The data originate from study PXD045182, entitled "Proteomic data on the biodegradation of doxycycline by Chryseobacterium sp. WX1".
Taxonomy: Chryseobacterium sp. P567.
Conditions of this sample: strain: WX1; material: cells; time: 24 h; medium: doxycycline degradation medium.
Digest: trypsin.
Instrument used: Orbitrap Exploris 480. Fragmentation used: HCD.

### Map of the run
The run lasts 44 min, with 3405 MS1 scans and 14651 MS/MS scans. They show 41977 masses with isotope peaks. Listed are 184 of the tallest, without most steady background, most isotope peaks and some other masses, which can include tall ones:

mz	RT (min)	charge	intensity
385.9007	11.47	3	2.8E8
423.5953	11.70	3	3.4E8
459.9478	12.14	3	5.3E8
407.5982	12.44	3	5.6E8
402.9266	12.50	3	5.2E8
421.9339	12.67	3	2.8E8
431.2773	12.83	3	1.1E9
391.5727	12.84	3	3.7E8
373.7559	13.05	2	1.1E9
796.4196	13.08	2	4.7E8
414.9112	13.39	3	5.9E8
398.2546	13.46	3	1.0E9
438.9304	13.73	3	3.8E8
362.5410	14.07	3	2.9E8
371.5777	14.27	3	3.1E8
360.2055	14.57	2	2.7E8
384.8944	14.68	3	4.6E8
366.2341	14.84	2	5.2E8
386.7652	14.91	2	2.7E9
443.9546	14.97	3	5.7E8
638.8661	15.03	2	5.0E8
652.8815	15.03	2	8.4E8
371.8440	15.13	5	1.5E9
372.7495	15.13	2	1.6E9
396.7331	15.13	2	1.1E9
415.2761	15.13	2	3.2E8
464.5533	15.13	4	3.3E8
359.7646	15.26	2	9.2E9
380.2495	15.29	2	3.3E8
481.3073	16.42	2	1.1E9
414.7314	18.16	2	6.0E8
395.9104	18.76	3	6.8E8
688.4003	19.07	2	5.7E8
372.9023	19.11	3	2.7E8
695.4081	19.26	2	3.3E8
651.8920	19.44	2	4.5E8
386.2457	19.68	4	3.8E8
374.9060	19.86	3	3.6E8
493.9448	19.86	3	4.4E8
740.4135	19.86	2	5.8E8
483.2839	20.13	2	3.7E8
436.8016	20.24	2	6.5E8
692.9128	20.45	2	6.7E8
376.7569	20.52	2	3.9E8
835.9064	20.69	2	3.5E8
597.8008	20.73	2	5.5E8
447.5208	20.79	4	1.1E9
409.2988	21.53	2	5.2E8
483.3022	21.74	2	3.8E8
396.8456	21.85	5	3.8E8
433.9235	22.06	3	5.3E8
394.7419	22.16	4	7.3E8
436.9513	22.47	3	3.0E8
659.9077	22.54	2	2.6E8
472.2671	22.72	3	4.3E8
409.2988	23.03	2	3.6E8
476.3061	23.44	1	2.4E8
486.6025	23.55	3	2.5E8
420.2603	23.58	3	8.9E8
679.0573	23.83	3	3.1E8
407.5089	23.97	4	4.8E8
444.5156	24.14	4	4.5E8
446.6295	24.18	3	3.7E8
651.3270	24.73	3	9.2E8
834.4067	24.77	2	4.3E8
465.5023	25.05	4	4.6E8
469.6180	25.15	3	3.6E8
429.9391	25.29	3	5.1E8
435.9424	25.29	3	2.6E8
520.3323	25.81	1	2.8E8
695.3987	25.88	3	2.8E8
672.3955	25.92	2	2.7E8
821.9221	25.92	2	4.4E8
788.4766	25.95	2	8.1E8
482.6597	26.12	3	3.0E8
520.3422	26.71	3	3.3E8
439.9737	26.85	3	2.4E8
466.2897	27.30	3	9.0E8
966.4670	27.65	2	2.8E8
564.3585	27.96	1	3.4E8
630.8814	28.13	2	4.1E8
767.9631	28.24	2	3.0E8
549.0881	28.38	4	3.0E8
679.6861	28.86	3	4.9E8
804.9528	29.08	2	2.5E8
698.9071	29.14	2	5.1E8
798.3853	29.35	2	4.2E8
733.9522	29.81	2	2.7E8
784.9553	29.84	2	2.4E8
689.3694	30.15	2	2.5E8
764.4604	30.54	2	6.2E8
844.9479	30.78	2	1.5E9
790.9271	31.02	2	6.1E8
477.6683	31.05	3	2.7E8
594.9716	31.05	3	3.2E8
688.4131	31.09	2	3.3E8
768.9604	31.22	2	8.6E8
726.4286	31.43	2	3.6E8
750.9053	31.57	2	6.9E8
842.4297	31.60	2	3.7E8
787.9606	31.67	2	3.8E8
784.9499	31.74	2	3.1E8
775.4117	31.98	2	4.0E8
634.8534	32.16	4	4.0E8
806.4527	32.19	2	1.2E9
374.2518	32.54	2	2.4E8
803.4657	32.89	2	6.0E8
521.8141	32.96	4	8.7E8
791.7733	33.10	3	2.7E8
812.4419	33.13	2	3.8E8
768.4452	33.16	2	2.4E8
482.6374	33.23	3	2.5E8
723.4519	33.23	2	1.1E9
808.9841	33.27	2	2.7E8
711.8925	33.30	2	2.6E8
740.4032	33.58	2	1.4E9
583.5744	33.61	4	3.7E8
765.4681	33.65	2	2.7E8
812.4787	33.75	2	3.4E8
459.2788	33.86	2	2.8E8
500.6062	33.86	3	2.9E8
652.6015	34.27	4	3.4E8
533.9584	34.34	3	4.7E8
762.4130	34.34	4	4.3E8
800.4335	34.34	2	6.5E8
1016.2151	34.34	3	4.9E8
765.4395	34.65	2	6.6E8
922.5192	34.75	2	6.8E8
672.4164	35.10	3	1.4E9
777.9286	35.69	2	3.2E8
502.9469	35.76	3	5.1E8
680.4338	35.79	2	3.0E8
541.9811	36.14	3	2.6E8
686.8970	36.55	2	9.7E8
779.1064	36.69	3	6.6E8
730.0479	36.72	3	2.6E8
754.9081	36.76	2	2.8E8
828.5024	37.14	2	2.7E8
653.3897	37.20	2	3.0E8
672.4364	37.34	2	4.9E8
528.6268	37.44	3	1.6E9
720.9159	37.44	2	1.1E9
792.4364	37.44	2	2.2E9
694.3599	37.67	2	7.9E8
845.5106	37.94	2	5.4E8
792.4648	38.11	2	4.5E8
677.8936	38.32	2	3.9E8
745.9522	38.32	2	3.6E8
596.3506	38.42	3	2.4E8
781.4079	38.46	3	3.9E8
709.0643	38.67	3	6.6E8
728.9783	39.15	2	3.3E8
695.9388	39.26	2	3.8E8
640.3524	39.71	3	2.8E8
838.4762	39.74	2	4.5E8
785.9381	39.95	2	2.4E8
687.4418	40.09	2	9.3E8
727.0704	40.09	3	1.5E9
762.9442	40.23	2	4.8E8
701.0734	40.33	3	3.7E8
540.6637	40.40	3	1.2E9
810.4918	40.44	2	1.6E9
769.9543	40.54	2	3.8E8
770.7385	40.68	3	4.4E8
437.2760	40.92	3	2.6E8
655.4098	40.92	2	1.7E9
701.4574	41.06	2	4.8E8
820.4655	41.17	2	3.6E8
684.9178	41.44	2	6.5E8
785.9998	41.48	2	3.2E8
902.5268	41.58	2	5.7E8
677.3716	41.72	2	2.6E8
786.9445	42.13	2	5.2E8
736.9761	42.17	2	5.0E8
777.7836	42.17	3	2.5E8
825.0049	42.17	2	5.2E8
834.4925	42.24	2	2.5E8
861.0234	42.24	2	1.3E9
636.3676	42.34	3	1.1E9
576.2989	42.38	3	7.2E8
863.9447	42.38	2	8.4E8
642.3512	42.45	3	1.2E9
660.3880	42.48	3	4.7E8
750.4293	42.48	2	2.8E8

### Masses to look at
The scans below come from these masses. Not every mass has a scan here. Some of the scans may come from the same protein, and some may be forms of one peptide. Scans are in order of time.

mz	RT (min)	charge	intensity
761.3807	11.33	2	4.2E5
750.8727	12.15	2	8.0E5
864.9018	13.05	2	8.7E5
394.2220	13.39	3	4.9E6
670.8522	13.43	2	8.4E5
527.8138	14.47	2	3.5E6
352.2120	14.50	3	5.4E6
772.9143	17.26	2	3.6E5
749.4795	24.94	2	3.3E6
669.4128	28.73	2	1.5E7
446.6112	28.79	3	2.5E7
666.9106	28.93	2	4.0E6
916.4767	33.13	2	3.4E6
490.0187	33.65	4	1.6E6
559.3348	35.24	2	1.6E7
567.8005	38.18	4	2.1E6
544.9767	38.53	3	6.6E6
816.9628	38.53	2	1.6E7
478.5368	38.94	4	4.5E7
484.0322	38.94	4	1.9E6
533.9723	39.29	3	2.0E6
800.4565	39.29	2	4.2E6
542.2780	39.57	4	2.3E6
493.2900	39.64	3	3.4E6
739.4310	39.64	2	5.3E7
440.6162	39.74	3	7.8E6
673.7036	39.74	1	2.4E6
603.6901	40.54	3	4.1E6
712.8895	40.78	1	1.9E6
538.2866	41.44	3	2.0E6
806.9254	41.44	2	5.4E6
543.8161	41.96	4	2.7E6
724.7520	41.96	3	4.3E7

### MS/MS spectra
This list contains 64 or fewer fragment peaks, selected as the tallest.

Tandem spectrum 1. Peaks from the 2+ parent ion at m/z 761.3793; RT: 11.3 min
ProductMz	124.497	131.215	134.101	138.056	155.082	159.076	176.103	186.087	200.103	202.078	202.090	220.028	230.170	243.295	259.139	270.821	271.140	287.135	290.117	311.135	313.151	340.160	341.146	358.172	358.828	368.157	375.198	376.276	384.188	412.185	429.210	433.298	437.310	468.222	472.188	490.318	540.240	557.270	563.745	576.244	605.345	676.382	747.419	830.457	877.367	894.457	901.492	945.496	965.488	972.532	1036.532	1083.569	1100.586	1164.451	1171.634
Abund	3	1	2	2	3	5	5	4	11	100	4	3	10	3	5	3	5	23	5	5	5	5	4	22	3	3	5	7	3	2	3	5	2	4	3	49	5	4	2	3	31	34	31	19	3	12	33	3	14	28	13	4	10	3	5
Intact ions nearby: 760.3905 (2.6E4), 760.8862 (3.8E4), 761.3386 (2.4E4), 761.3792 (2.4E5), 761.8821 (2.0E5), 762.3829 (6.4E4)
Peptide: TGQAQAAM[Oxidation]AADGGK[TMT6plex]
Estimated confidence: 0.99
Explained peaks: 490.318 y3, 676.382 y5, 901.492 y8-CH4SO, 605.345 y4, 747.419 y6, 972.532 y9-CH4SO, 287.135 b3, 358.172 b4, 830.457 y7-CH4SO, 965.488 y8, 1036.532 y9, 894.457 y7, 200.103 internal QA, 230.170 cleaved tag, 1100.586 y10-CH4SO, 376.276 y1, 271.140 internal AQA, 159.076 b2, 340.160 b4-H2O, 540.240 b6-NH3, 259.139 a3, 433.298 y2, 1171.634 y11-CH4SO, 290.117 internal AAM[Oxidation], 186.087 internal GQ, 557.270 b6, 341.146 b4-NH3, 468.222 b5-H2O

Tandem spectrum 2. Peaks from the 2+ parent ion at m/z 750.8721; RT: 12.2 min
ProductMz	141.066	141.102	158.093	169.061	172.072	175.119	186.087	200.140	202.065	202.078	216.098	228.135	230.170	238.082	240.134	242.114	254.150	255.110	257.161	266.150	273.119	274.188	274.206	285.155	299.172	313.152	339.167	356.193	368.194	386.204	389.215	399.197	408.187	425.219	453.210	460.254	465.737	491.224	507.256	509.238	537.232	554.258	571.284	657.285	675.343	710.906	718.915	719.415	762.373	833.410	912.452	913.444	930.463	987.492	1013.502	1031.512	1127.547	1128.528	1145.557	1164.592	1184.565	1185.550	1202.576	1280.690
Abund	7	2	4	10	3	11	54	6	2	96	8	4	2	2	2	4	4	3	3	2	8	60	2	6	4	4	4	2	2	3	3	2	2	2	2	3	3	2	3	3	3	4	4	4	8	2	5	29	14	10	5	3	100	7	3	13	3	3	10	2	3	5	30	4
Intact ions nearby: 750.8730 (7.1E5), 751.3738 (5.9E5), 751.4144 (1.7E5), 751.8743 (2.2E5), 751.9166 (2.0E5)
Peptide: ANIGNTPASSQADVR
Estimated confidence: 0.99
Explained peaks: 930.463 y9, 274.188 y2, 186.087 b2, 1202.576 y12, 762.373 y7, 1031.512 y10, 175.119 y1, 1145.557 y11, 833.410 y8, 169.061 b2-NH3, 273.119 internal GNT, 675.343 y6, 216.098 internal NT, 285.155 internal NIG, 200.140 internal NI-CO, 1185.550 y12-NH3, 912.452 y9-H2O, 228.135 internal NI, 158.093 a2, 571.284 b6, 339.167 b4-NH3, 299.172 b3, 313.152 internal NTP, 554.258 b6-NH3, 913.444 b10, 507.256 y10-H2O 2+, 172.072 internal GN, 1128.528 y11-NH3, 465.737 y9 2+, 386.204 internal IGNT, 460.254 y4, 255.110 internal GNT-H2O, 389.215 y3, 1127.547 y11-H2O, 257.161 y2-NH3, 1013.502 y10-H2O, 1184.565 y12-H2O, 453.210 b5-NH3, 356.193 b4, 399.197 internal NIGN

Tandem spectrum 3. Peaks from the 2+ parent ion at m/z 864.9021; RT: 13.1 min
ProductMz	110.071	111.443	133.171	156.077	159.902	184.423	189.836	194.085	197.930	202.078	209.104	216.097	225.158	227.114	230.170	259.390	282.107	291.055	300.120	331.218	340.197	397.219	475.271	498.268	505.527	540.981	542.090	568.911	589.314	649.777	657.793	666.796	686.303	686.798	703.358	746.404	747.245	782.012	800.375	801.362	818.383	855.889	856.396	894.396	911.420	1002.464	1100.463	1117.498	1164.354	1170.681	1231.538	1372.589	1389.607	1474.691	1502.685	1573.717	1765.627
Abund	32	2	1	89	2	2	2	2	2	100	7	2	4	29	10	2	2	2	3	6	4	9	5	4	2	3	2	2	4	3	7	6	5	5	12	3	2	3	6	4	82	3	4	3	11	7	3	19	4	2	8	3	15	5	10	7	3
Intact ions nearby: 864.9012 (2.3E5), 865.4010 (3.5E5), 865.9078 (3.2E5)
Peptide: [TMT6plex]-TGSNNDPSDNTGLAH
Estimated confidence: 0.99
Explained peaks: 156.077 y1, 818.383 b6, 110.071 imm. H, 227.114 y2, 1117.498 b9, 1389.607 b12, 703.358 b5, 911.420 y9, 230.170 cleaved tag, 1502.685 b13, 397.219 y4, 1231.538 b10, 209.104 y2-H2O, 1573.717 b14, 1002.464 b8, 800.375 b6-H2O, 331.218 b1, 1474.691 a13, 475.271 b3, 856.396 prec-NH3 2+, 801.362 b6-NH3, 589.314 b4, 340.197 y3, 498.268 y5, 894.396 y9-NH3, 300.120 internal DPS, 1100.463 b9-NH3, 1372.589 b12-NH3, 282.107 internal DPS-H2O, 216.097 internal NT

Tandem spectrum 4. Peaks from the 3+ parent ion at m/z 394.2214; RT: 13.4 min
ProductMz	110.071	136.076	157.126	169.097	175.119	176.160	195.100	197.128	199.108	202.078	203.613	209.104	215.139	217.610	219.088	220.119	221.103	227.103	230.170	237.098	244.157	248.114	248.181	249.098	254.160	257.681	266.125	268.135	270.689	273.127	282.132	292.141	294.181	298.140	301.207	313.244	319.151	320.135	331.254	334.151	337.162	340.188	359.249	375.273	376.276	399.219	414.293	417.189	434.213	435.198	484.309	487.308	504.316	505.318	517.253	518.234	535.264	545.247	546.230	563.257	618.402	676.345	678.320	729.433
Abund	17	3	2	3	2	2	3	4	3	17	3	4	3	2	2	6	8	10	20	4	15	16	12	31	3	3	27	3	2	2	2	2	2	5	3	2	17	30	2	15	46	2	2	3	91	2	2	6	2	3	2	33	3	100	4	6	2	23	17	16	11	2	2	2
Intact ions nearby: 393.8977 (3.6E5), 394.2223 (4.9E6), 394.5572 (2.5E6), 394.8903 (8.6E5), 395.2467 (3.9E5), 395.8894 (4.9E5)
Peptide: QHAPEIEK[TMT6plex]
Estimated confidence: 0.99
Explained peaks: 505.318 y2, 376.276 y1, 337.162 b3, 487.308 y2-H2O, 249.098 b2-NH3, 320.135 b3-NH3, 266.125 b2, 545.247 b5-H2O, 230.170 cleaved tag, 319.151 b3-H2O, 546.230 b5-NH3, 110.071 imm. H, 563.257 b5, 248.114 b2-H2O, 244.157 y2-H2O 2+, 618.402 y3, 227.103 internal PE, 417.189 b4-NH3, 298.140 internal APE, 209.104 internal HA, 435.198 internal HAPE, 199.108 internal PE-CO, 169.097 internal AP, 282.132 b5 2+, 217.610 b4 2+, 359.249 y1-NH3, 273.127 b5-H2O 2+, 340.188 internal PEI, 535.264 a5, 676.345 b6, 729.433 y4-H2O, 434.213 b4

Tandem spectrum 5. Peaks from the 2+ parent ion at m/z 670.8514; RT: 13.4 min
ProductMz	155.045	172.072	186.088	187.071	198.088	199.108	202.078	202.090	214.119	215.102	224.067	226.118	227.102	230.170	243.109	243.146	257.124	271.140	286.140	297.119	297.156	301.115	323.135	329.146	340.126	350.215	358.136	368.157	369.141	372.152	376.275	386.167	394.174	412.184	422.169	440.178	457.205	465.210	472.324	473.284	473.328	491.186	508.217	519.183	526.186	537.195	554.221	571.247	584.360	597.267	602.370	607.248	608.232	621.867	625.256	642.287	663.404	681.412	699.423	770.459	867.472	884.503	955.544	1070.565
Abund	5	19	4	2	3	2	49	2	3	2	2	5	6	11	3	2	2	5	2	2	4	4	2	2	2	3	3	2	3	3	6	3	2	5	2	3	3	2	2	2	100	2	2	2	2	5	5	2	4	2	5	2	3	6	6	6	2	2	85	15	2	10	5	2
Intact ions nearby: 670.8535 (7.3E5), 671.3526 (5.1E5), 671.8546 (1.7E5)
Peptide: GNVDANAPEPK[TMT6plex]
Estimated confidence: 0.99
Explained peaks: 473.328 y2, 699.423 y4, 172.072 b2, 770.459 y5, 230.170 cleaved tag, 884.503 y6, 376.275 y1, 642.287 b7, 625.256 b7-NH3, 227.102 internal PE, 554.221 b6-NH3, 412.184 internal NAPE, 602.370 y3, 271.140 b3, 155.045 b2-NH3, 955.544 y7, 301.115 internal DAN, 186.088 internal AN, 584.360 y3-H2O, 440.178 b5-NH3, 372.152 internal DANA, 386.167 b4, 369.141 b4-NH3, 457.205 b5, 214.119 internal NV, 187.071 internal DA, 1070.565 y8, 368.157 b4-H2O, 257.124 internal ANA, 571.247 b6, 199.108 internal PE-CO, 215.102 internal VD, 243.146 a3, 681.412 y4-H2O, 286.140 internal VDA, 867.472 y6-NH3, 329.146 internal NVD

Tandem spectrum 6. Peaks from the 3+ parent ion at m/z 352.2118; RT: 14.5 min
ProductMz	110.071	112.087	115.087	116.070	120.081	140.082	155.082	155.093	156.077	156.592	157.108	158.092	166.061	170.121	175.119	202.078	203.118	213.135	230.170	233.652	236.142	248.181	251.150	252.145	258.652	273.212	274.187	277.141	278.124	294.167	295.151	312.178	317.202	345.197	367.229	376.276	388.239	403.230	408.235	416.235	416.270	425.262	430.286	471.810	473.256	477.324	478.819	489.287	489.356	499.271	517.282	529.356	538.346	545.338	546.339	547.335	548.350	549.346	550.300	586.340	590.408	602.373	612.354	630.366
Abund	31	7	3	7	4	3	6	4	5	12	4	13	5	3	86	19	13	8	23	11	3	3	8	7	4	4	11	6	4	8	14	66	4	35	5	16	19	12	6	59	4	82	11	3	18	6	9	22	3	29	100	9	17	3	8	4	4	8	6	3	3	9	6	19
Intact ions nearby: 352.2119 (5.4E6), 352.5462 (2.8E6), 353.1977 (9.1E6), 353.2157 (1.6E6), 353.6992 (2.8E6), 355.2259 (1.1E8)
Peptide: [TMT6plex]-DATIIHR
Estimated confidence: 0.99
Explained peaks: 517.282 b3, 175.119 y1, 425.262 y3, 312.178 y2, 416.235 b2, 345.197 b1, 110.071 imm. H, 499.271 b3-H2O, 230.170 cleaved tag, 489.287 a3, 388.239 a2, 630.366 b4, 538.346 y4, 295.151 y2-NH3, 158.092 y1-NH3, 156.592 y2 2+, 602.373 a4, 213.135 y3 2+, 251.150 internal IH, 294.167 y2-H2O, 112.087 imm. R-NH3, 408.235 y3-NH3, 612.354 b4-H2O, 157.108 y1-H2O, 317.202 a1

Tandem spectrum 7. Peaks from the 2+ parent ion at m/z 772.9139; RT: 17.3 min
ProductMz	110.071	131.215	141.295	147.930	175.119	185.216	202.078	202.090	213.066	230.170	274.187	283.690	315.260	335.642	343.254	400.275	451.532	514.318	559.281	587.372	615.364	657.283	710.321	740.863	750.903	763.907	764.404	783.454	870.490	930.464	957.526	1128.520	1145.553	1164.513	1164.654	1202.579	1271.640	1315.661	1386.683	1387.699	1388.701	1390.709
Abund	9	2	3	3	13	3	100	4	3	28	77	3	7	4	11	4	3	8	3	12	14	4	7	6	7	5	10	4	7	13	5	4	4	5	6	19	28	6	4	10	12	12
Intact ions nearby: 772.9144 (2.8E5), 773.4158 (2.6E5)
Against scan 2, the neutral mass is about 44.08 Da heavier. The peaks in common include that scan's y1, y2, y9, y11 and y12. Moved by the same mass: scan 2's b3 to 343.254 (b1 here), b4 to 400.275 (b2 here), b6 to 615.364 (b4 here), b10 to 957.526 (b8 here).
Peptide: [TMT6plex]-IGNTPASSQADVR
Estimated confidence: 0.99
Explained peaks: 274.187 y2, 230.170 cleaved tag, 1271.640 b11, 1202.579 y12, 615.364 b4, 175.119 y1, 930.464 y9, 587.372 a4, 343.254 b1, 764.404 prec-NH3 2+, 514.318 b3, 870.490 b7, 315.260 a1, 763.907 prec-H2O 2+, 957.526 b8, 783.454 b6, 1128.520 y11-NH3, 1145.553 y11, 400.275 b2

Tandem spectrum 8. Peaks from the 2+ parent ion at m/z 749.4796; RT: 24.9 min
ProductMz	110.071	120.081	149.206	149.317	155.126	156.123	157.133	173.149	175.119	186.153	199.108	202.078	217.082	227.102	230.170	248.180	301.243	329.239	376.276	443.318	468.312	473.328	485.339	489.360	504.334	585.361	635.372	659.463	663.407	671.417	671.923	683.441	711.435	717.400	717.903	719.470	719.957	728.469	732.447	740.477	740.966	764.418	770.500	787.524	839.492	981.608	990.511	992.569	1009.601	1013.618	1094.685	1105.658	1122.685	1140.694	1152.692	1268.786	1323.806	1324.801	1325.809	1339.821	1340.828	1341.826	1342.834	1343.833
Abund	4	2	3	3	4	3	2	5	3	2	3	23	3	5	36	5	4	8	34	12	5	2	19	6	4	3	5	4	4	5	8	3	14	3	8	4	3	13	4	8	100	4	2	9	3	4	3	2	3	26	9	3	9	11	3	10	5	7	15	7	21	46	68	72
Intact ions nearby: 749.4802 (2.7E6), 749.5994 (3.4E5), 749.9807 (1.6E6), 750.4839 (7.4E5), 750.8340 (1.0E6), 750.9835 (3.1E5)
Peptide: [TMT6plex]-VRPEQGLLK[TMT6plex]
Estimated confidence: 0.99
Explained peaks: 740.966 prec-NH3 2+, 230.170 cleaved tag, 376.276 y1, 1013.618 y7, 485.339 b2, 711.435 b4, 1122.685 b8, 787.524 y5, 1094.685 a8, 740.477 prec-H2O 2+, 329.239 b1, 489.360 y2, 468.312 b2-NH3, 659.463 y4, 981.608 a7, 301.243 a1, 683.441 a4, 585.361 y8 2+, 1009.601 b7, 1152.692 y8-NH3, 839.492 b5, 1105.658 b8-NH3, 992.569 b7-NH3, 770.500 y5-NH3

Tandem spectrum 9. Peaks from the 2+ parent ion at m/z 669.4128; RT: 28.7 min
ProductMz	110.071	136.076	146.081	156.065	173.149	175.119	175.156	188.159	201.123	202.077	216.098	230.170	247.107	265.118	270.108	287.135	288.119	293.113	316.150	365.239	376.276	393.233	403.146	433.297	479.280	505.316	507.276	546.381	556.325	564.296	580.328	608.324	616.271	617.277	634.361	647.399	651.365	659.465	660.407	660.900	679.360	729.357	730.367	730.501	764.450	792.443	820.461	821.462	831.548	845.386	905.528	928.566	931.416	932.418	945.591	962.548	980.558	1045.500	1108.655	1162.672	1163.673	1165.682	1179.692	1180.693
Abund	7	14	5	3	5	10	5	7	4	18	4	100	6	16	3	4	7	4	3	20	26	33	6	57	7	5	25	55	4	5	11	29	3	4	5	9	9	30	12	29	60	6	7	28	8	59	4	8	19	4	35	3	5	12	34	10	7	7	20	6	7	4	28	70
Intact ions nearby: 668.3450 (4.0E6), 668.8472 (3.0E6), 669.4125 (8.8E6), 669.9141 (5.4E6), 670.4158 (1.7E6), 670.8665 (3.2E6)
Peptide: [TMT6plex]-YNTAIIGK[TMT6plex]
Estimated confidence: 0.99
Explained peaks: 230.170 cleaved tag, 679.360 b4, 792.443 b5, 433.297 y2, 546.381 y3, 905.528 b6, 945.591 y7, 393.233 b1, 659.465 y4, 660.900 prec-NH3 2+, 608.324 b3, 730.501 y5, 376.276 y1, 507.276 b2, 365.239 a1, 831.548 y6, 136.076 imm. Y, 660.407 prec-H2O 2+, 580.328 a3, 962.548 b7, 651.365 a4, 764.450 a5, 479.280 a2, 216.098 internal NT, 287.135 internal NTA, 928.566 y7-NH3

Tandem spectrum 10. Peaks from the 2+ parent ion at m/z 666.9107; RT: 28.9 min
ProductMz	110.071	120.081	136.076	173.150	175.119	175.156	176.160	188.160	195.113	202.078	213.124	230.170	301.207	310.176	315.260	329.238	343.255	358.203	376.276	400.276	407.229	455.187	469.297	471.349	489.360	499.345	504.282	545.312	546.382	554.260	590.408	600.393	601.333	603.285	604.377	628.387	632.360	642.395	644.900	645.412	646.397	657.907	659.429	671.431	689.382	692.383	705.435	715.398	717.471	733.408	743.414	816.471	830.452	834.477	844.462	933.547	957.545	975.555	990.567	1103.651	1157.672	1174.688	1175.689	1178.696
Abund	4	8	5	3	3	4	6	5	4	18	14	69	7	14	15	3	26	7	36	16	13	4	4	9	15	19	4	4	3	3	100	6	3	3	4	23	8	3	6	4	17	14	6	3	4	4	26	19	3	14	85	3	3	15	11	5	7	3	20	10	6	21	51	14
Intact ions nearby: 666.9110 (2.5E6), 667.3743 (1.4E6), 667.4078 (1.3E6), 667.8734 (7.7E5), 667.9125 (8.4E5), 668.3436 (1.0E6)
Peptide: [TMT6plex]-LGVEN[Deamidated]TIK[TMT6plex]
Estimated confidence: 0.99
Explained peaks: 590.408 y3, 743.414 b5, 230.170 cleaved tag, 376.276 y1, 705.435 y4, 343.255 b1, 628.387 b4, 990.567 y7, 499.345 b3, 400.276 b2, 834.477 y5, 315.260 a1, 489.360 y2, 657.907 prec-H2O 2+, 844.462 b6, 471.349 a3, 957.545 b7, 600.393 a4, 933.547 y6, 816.471 y5-H2O

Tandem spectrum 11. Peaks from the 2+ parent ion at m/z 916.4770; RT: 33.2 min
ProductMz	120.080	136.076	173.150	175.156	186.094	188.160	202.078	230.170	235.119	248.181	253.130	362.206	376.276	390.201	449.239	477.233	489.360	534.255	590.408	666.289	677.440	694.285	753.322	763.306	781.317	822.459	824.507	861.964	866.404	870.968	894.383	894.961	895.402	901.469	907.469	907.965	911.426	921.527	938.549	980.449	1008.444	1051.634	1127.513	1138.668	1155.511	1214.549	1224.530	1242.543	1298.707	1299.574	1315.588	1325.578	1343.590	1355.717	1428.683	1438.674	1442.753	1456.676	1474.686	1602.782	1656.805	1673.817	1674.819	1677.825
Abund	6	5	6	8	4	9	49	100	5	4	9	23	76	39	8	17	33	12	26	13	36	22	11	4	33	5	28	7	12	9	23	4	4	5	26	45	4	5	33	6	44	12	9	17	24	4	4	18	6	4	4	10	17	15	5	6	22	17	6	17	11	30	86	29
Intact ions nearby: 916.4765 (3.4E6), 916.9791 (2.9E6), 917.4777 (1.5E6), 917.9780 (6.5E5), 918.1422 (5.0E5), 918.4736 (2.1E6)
Peptide: [TMT6plex]-C[Carbamidomethyl]SGC[Carbamidomethyl]SLNFSTLK[TMT6plex]
Estimated confidence: 0.99
Explained peaks: 230.170 cleaved tag, 376.276 y1, 907.965 prec-NH3 2+, 1008.444 b7, 390.201 b1, 677.440 y4, 781.317 b5, 938.549 y6, 489.360 y2, 824.507 y5, 590.408 y3, 907.469 prec-H2O 2+, 1155.511 b8, 362.206 a1, 1442.753 y11, 694.285 b4, 1242.543 b9, 1456.676 b11, 1343.590 b10, 1138.668 y8, 477.233 b2, 1355.717 y10, 666.289 a4, 1051.634 y7, 534.255 b3, 753.322 a5, 1325.578 b10-H2O, 1127.513 a8, 449.239 a2, 1438.674 b11-H2O, 1298.707 y9, 980.449 a7, 120.080 imm. F, 921.527 y6-NH3, 1428.683 a11, 1214.549 a9, 763.306 b5-H2O, 1224.530 b9-H2O, 1315.588 a10

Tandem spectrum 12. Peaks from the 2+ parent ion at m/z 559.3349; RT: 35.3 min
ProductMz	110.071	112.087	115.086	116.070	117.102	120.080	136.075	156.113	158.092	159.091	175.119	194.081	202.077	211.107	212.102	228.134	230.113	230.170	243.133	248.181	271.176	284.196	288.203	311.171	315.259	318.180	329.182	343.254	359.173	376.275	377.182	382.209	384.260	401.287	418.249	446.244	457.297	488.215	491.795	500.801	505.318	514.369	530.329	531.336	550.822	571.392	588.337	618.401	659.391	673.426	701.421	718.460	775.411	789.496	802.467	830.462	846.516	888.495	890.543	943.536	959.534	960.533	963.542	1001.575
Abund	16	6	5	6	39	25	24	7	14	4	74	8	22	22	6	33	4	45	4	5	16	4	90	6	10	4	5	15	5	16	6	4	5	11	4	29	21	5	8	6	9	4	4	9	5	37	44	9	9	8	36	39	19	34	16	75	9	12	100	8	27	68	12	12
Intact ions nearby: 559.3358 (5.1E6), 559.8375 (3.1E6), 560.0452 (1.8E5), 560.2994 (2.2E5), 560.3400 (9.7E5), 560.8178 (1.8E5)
Peptide: [TMT6plex]-LNMLEIR
Estimated confidence: 0.99
Explained peaks: 288.203 y2, 830.462 b5, 175.119 y1, 230.170 cleaved tag, 588.337 b3, 701.421 b4, 457.297 b2, 775.411 y6, 271.176 y2-NH3, 802.467 a5, 343.254 b1, 158.092 y1-NH3, 315.259 a1, 673.426 a4, 112.087 imm. R-NH3, 488.215 internal NMLE, 359.173 internal NML, 550.822 prec-NH3 2+, 530.329 y4

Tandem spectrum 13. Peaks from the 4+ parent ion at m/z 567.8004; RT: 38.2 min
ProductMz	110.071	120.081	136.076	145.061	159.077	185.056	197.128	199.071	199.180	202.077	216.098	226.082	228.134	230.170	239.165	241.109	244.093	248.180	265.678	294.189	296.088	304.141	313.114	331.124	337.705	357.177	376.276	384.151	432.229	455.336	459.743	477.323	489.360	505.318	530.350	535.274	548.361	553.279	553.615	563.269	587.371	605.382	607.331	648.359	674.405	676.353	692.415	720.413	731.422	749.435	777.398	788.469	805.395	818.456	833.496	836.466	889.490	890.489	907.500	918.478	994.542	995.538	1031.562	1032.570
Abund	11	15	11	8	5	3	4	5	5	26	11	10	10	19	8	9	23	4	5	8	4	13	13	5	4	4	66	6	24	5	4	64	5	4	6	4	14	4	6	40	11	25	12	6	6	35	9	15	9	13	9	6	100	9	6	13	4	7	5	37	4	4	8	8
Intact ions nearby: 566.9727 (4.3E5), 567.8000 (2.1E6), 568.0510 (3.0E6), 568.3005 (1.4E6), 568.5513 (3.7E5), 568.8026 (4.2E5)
Peptide: [TMT6plex]-SDMLEIINESASGSGATK[TMT6plex]
Estimated confidence: 0.99
Explained peaks: 805.395 b5, 376.276 y1, 477.323 y2, 563.269 b3, 918.478 b6, 676.353 b4, 605.382 y4, 432.229 b2, 244.093 internal NE, 230.170 cleaved tag, 548.361 y3, 836.466 y7, 313.114 internal NES-H2O, 749.435 y6, 587.371 y4-H2O, 216.098 internal ASG, 226.082 internal NE-H2O, 228.134 internal IN, 692.415 y5, 818.456 y7-H2O, 777.398 a5, 731.422 y6-H2O, 239.165 y2 2+, 294.189 y4-H2O 2+, 1032.570 b7 13C, 145.061 internal SG, 1031.562 b7, 890.489 a6, 648.359 a4, 530.350 y3-H2O, 674.405 y5-H2O, 907.500 y8, 159.077 internal SA, 265.678 y3-H2O 2+, 331.124 internal NES, 995.538 y9 13C, 994.542 y9, 889.490 y8-H2O, 357.177 internal INE, 337.705 y5-H2O 2+, 535.274 a3

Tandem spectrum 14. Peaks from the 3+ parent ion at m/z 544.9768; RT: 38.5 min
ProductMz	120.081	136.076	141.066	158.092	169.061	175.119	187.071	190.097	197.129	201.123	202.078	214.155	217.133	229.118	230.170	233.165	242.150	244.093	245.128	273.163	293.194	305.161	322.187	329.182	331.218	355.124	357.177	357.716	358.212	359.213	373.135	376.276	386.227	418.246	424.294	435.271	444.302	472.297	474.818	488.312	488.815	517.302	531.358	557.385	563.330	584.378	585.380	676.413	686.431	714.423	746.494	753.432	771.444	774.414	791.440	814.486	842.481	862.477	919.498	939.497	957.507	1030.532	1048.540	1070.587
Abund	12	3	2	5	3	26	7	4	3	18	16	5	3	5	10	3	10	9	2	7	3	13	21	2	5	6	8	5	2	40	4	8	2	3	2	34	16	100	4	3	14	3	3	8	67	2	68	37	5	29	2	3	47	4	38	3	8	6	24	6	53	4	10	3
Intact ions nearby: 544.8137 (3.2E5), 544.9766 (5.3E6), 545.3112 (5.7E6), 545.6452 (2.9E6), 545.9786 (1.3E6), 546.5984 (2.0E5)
Peptide: [TMT6plex]-EIIEGADIQIFR
Estimated confidence: 0.99
Explained peaks: 472.297 b2, 585.380 b3, 563.330 y4, 957.507 b7, 771.444 b5, 359.213 b1, 791.440 y6, 676.413 y5, 435.271 y3, 714.423 b4, 175.119 y1, 919.498 y8, 322.187 y2, 201.123 internal DI-CO, 444.302 a2, 305.161 y2-NH3, 120.081 imm. F, 242.150 internal IQ, 230.170 cleaved tag, 1048.540 y9, 244.093 internal GAD, 557.385 a3, 842.481 b6, 357.177 internal DIQ, 187.071 internal EG, 862.477 y7, 939.497 b7-H2O, 158.092 y1-NH3, 331.218 a1, 686.431 a4, 214.155 internal IQ-CO, 229.118 internal DI, 1030.532 y9-H2O, 774.414 y6-NH3, 373.135 internal EGAD, 753.432 b5-H2O, 169.061 internal EG-H2O, 1070.587 b8, 418.246 y3-NH3, 814.486 a6

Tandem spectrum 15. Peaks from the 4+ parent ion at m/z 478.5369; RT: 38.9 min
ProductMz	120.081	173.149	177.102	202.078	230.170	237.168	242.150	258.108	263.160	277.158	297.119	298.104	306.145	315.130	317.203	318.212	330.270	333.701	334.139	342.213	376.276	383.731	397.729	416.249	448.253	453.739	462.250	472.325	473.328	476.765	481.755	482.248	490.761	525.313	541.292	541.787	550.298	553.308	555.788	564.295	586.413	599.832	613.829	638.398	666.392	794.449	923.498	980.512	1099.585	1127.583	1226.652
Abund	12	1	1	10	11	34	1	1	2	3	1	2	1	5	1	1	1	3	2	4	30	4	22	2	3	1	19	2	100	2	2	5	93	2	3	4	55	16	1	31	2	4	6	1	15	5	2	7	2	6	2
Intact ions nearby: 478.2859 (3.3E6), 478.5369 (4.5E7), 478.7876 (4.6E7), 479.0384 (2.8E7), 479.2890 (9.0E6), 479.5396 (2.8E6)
Peptide: [TMT6plex]-WHLQEGFVVIPK[TMT6plex]
Estimated confidence: 0.99
Explained peaks: 473.328 y2, 490.761 b6 2+, 237.168 y2 2+, 564.295 b7 2+, 376.276 y1, 397.729 b4 2+, 462.250 b5 2+, 553.308 b2, 666.392 b3, 120.081 imm. F, 230.170 cleaved tag, 980.512 b6, 1127.583 b7, 613.829 b8 2+, 482.248 b6-NH3 2+, 315.130 internal QEG, 794.449 b4, 277.158 b2 2+, 333.701 b3 2+, 586.413 y3, 416.249 b1, 1099.585 a7, 923.498 b5, 525.313 a2, 1226.652 b8, 481.755 b6-H2O 2+, 334.139 internal EGF, 258.108 internal QE, 638.398 a3, 297.119 internal QEG-H2O, 242.150 internal LQ, 453.739 b5-NH3 2+

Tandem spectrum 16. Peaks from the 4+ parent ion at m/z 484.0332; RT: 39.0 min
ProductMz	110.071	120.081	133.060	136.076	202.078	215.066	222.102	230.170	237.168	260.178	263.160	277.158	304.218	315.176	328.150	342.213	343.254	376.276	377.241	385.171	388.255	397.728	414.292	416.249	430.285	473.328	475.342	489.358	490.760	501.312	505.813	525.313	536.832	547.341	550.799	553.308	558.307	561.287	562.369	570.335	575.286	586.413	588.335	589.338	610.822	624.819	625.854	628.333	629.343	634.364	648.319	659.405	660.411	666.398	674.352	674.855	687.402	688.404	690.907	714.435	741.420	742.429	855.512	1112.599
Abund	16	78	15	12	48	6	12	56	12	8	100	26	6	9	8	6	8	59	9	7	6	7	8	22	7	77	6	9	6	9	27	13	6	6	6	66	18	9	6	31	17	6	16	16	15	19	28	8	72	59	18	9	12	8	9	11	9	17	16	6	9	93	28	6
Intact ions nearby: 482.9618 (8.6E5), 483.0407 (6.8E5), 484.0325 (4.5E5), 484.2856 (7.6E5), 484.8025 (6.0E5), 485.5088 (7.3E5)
Peptide: unknown

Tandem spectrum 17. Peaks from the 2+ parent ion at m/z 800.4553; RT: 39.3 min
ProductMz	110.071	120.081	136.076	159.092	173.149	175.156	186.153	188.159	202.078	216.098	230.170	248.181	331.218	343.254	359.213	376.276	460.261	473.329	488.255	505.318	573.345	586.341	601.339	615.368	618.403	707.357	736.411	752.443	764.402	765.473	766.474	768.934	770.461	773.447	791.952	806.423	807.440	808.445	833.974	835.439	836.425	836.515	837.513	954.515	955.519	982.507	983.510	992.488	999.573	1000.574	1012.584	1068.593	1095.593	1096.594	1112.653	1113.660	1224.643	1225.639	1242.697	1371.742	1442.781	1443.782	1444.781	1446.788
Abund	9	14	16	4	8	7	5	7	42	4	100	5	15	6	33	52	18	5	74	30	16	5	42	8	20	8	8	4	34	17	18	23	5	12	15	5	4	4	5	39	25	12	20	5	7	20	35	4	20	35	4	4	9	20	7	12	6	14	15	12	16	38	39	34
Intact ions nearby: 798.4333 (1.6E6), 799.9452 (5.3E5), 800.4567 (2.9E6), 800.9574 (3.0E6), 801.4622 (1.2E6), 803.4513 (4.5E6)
Peptide: [TMT6plex]-EEIYAFIEK[TMT6plex]
Estimated confidence: 0.99
Explained peaks: 230.170 cleaved tag, 488.255 b2, 376.276 y1, 601.339 b3, 835.439 b5, 764.402 b4, 359.213 b1, 505.318 y2, 999.573 y6, 982.507 b6, 618.403 y3, 460.261 a2, 765.473 y4, 573.345 a3, 136.076 imm. Y, 331.218 a1, 120.081 imm. F, 836.515 y5, 1095.593 b7, 736.411 a4, 1112.653 y7, 1224.643 b8, 954.515 a6, 808.445 a5 13C, 807.440 a5

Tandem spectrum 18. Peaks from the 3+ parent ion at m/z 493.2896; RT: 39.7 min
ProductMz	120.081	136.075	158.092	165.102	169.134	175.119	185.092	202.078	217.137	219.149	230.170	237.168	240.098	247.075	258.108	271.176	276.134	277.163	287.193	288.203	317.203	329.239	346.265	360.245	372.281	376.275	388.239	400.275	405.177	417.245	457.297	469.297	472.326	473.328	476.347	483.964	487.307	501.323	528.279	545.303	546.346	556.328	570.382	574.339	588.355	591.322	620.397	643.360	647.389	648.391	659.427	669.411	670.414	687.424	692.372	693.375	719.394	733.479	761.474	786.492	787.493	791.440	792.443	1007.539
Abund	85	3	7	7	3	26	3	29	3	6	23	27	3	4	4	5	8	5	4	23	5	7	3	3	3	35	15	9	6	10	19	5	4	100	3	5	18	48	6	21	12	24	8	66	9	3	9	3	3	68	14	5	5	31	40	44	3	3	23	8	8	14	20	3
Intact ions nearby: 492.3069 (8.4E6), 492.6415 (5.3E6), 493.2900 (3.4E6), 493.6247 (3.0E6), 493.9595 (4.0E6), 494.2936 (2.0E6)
Peptide: [TMT6plex]-GLSSIVFQEIR
Estimated confidence: 0.99
Explained peaks: 120.081 imm. F, 574.339 b4, 692.372 y5, 687.424 b5, 175.119 y1, 556.328 b4-H2O, 288.203 y2, 230.170 cleaved tag, 545.303 y4, 487.307 b3, 791.440 y6, 659.427 a5, 546.346 a4, 417.245 y3, 400.275 b2, 786.492 b6, 158.092 y1-NH3, 528.279 y4-NH3, 405.177 internal FQE, 271.176 y2-NH3, 469.297 b3-H2O, 669.411 b5-H2O, 287.193 b1, 372.281 a2

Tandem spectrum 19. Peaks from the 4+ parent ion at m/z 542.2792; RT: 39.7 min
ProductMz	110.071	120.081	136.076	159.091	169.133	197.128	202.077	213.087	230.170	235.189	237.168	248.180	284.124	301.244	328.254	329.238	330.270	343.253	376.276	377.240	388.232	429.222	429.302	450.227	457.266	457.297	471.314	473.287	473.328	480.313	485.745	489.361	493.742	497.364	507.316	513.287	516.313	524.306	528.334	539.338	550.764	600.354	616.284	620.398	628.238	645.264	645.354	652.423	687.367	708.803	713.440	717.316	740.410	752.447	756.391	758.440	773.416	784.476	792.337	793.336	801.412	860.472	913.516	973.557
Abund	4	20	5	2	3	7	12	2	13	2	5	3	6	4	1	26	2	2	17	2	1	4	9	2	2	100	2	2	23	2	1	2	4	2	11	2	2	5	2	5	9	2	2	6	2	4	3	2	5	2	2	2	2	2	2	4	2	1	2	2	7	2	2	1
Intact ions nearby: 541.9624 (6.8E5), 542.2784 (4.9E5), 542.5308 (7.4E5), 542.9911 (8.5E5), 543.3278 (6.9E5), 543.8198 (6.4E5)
Peptide: [TMT6plex]-LHFDDENMSDLLMK[TMT6plex]
Estimated confidence: 0.99
Explained peaks: 120.081 imm. F, 376.276 y1, 230.170 cleaved tag, 507.316 y2, 550.764 b7 2+, 620.398 y3, 110.071 imm. H, 429.222 b5 2+, 493.742 b6 2+, 708.803 b10-NH3 2+, 343.253 b1, 616.284 b8 2+, 480.313 b2, 717.316 b10 2+

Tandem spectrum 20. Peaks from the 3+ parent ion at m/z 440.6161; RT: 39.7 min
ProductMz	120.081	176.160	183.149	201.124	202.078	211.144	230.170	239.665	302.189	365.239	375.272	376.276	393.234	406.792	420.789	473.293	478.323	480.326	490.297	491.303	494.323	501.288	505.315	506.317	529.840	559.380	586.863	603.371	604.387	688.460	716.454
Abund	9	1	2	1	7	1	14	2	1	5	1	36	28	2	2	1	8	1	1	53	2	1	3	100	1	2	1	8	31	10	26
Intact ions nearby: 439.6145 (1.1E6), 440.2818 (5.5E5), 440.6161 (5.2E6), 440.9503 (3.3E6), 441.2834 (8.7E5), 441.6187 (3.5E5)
Peptide: [TMT6plex]-YLPLLDK[TMT6plex]
Estimated confidence: 0.99
Explained peaks: 506.317 b2, 491.303 y2, 376.276 y1, 604.387 y3, 393.234 b1, 716.454 b4, 230.170 cleaved tag, 688.460 a4, 478.323 a2, 603.371 b3, 365.239 a1, 183.149 internal LP-CO, 211.144 internal LP, 473.293 y2-H2O

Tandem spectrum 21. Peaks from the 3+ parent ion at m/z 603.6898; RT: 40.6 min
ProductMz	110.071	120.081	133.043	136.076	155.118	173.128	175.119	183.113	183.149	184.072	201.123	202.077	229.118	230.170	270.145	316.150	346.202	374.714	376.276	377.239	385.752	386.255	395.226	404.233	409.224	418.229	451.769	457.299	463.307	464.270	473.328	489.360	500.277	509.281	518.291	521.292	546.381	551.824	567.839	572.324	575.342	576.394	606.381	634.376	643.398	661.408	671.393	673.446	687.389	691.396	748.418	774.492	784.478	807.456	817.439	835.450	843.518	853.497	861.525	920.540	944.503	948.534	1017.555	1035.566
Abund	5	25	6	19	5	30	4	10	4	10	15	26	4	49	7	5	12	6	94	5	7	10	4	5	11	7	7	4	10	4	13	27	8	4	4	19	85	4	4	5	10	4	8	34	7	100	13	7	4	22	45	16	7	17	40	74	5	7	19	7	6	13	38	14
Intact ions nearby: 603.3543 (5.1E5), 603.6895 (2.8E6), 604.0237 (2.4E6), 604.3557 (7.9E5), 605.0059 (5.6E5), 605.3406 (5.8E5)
Peptide: [TMT6plex]-FSGLGGSLSIDGLK[TMT6plex]
Estimated confidence: 0.99
Explained peaks: 661.408 y4, 376.276 y1, 546.381 y3, 835.450 b7, 230.170 cleaved tag, 748.418 b6, 817.439 b7-H2O, 1017.555 b9-H2O, 634.376 b4, 173.128 internal SL-CO, 489.360 y2, 120.081 imm. F, 691.396 b5, 521.292 b3, 861.525 y6, 807.456 a7, 774.492 y5, 201.123 internal SL, 1035.566 b9, 948.534 b8, 183.113 internal SL-H2O, 606.381 a4, 920.540 a8, 643.398 y4-H2O, 377.239 b1, 316.150 internal SID, 843.518 y6-H2O, 464.270 b2, 229.118 internal ID

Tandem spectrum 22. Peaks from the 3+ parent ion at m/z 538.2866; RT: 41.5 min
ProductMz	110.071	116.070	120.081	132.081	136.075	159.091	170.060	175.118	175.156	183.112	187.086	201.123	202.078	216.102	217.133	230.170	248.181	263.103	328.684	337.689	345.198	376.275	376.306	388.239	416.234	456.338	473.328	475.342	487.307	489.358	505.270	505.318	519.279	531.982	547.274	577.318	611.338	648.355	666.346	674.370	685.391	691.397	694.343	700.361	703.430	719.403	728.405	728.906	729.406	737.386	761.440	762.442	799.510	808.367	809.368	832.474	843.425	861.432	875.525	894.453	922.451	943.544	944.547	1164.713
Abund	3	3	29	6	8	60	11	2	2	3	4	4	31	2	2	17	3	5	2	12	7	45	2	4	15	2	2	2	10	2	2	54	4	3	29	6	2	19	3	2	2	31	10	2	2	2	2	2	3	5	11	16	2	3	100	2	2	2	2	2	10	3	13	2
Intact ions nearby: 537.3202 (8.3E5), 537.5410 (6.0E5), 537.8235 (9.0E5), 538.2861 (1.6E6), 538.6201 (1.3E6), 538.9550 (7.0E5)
Peptide: [TMT6plex]-DAMFDIWEK[TMT6plex]
Estimated confidence: 0.99
Explained peaks: 809.368 b5, 159.091 imm. W, 505.318 y2, 376.275 y1, 691.397 y3, 547.274 b3, 120.081 imm. F, 230.170 cleaved tag, 416.234 b2, 337.689 y3-NH3 2+, 487.307 y2-H2O, 922.451 b6, 694.343 b4, 345.198 b1, 263.103 internal FD, 519.279 a3, 388.239 a2, 666.346 a4, 894.453 a6, 674.370 y3-NH3

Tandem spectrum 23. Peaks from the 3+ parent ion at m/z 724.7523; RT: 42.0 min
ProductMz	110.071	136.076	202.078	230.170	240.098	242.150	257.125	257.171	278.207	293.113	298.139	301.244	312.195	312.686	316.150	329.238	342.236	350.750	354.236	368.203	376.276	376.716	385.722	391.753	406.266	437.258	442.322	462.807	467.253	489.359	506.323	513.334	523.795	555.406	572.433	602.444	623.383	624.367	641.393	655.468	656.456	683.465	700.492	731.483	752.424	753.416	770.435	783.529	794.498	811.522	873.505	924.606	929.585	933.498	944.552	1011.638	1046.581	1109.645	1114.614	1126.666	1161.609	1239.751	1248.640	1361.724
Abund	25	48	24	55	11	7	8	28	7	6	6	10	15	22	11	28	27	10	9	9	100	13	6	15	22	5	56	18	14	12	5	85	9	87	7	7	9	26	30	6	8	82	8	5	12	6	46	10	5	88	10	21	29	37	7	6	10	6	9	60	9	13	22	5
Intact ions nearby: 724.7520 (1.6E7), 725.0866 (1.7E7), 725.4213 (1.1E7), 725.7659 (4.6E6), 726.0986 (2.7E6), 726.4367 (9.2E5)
Peptide: [TMT6plex]-VLLQQISDLYEQHK[TMT6plex]
Estimated confidence: 0.99
Explained peaks: 376.276 y1, 811.522 b5, 555.406 b3, 513.334 y2, 683.465 b4, 1126.666 b8, 442.322 b2, 230.170 cleaved tag, 136.076 imm. Y, 770.435 y4, 933.498 y5, 641.393 y3, 329.238 b1, 257.171 y2 2+, 624.367 y3-NH3, 110.071 imm. H, 312.686 y3-NH3 2+, 1248.640 y8, 924.606 b6, 467.253 y5 2+, 376.716 y4-H2O 2+, 1239.751 b9, 752.424 y4-H2O, 316.150 internal ISD, 1046.581 y6, 301.244 a1, 783.529 a5, 623.383 y3-H2O, 523.795 y6 2+, 1161.609 y7, 257.125 internal QQ, 242.150 internal LQ, 385.722 y4 2+, 1011.638 b7, 293.113 internal YE, 1109.645 b8-NH3, 753.416 y4-NH3, 298.139 internal ISD-H2O, 655.468 a4, 1361.724 y9, 794.498 b5-NH3

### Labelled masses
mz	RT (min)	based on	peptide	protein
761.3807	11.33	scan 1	TGQAQAAM[Oxidation]AADGGK[TMT6plex]	RagB/SusD family nutrient uptake outer membrane protein (A0A411DIM2)
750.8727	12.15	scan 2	ANIGNTPASSQADVR	RagB/SusD family nutrient uptake outer membrane protein (A0A411DIM2)
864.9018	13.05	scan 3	[TMT6plex]-TGSNNDPSDNTGLAH	Peptidase M16 (A0A0N0IWD5)
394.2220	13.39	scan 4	QHAPEIEK[TMT6plex]	NifU family protein (A0A0N1KRZ3)
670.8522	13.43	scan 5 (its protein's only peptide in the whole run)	GNVDANAPEPK[TMT6plex]	DUF1573 domain-containing protein (A0A411DJT0) (rests on one peptide)
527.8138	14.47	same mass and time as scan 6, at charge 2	[TMT6plex]-DATIIHR	RagB/SusD family nutrient uptake outer membrane protein (A0A411DIM2)
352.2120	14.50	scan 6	[TMT6plex]-DATIIHR	RagB/SusD family nutrient uptake outer membrane protein (A0A411DIM2)
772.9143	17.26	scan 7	[TMT6plex]-IGNTPASSQADVR	RagB/SusD family nutrient uptake outer membrane protein (A0A411DIM2)
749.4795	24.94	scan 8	[TMT6plex]-VRPEQGLLK[TMT6plex]	leuB
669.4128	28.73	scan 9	[TMT6plex]-YNTAIIGK[TMT6plex]	Peptidase M16 (A0A0N0IWD5)
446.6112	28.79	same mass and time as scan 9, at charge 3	[TMT6plex]-YNTAIIGK[TMT6plex]	Peptidase M16 (A0A0N0IWD5)
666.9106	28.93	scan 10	[TMT6plex]-LGVEN[Deamidated]TIK[TMT6plex]	NifU family protein (A0A0N1KRZ3)
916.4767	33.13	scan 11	[TMT6plex]-C[Carbamidomethyl]SGC[Carbamidomethyl]SLNFSTLK[TMT6plex]	NifU family protein (A0A0N1KRZ3)
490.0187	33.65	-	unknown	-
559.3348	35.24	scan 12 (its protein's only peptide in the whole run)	[TMT6plex]-LNMLEIR	DUF3570 domain-containing protein (A0AAD1DVA4) (rests on one peptide)
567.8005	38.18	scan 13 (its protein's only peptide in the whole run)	[TMT6plex]-SDMLEIINESASGSGATK[TMT6plex]	NAD(P)-dependent oxidoreductase (A0A411DMR2) (rests on one peptide)
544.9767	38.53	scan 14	[TMT6plex]-EIIEGADIQIFR	leuB
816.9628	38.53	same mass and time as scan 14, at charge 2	[TMT6plex]-EIIEGADIQIFR	leuB
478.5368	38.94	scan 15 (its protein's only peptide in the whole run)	[TMT6plex]-WHLQEGFVVIPK[TMT6plex]	Glyoxal reductase (A0A0N0ZTD5) (rests on one peptide)
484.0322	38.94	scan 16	unknown	-
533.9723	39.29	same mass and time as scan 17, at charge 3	[TMT6plex]-EEIYAFIEK[TMT6plex]	RagB/SusD family nutrient uptake outer membrane protein (A0A411DIM2)
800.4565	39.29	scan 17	[TMT6plex]-EEIYAFIEK[TMT6plex]	RagB/SusD family nutrient uptake outer membrane protein (A0A411DIM2)
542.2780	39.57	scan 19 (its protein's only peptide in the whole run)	[TMT6plex]-LHFDDENMSDLLMK[TMT6plex]	Glycine betaine ABC transporter substrate-binding protein (A0A411DQC5) (rests on one peptide)
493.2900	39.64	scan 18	[TMT6plex]-GLSSIVFQEIR	Peptidase M16 (A0A0N0IWD5)
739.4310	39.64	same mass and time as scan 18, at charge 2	[TMT6plex]-GLSSIVFQEIR	Peptidase M16 (A0A0N0IWD5)
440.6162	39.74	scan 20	[TMT6plex]-YLPLLDK[TMT6plex]	a variant or close relative of RagB/SusD family nutrient uptake outer membrane protein (A0A411DIM2)
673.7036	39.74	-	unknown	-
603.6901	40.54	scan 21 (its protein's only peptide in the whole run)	[TMT6plex]-FSGLGGSLSIDGLK[TMT6plex]	PDZ domain-containing protein (A0A411DQX8) (rests on one peptide)
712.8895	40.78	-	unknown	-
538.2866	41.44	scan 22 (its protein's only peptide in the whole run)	[TMT6plex]-DAMFDIWEK[TMT6plex]	DUF4919 domain-containing protein (A0A411DRS1) (rests on one peptide)
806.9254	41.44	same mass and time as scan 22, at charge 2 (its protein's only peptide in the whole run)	[TMT6plex]-DAMFDIWEK[TMT6plex]	DUF4919 domain-containing protein (A0A411DRS1) (rests on one peptide)
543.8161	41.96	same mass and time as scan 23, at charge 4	[TMT6plex]-VLLQQISDLYEQHK[TMT6plex]	Peptidase M16 (A0A0N0IWD5)
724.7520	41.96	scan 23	[TMT6plex]-VLLQQISDLYEQHK[TMT6plex]	Peptidase M16 (A0A0N0IWD5)

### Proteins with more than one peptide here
- Scans 1, 2, 6, 7, 17 and 20: 6 peptides of RagB/SusD family nutrient uptake outer membrane protein (EU348_03055, A0A411DIM2, Chryseobacterium indologenes) or of its close relatives.
- Scans 3, 9, 18 and 23: 4 peptides of Peptidase M16 (AOB46_09135, A0A0N0IWD5, Chryseobacterium indologenes). These scans cover residues 74-88, 111-124, 804-814 and 937-944 of its 970 residues.
- Scans 4, 10 and 11: 3 peptides of NifU family protein (AOB46_17675, A0A0N1KRZ3, Chryseobacterium indologenes). These scans cover residues 50-77 of its 82 residues.
- Scans 8 and 14: 2 peptides of 3-isopropylmalate dehydrogenase (leuB, A0A411DMT0, Chryseobacterium indologenes). These scans cover residues 90-98 and 127-138 of its 374 residues.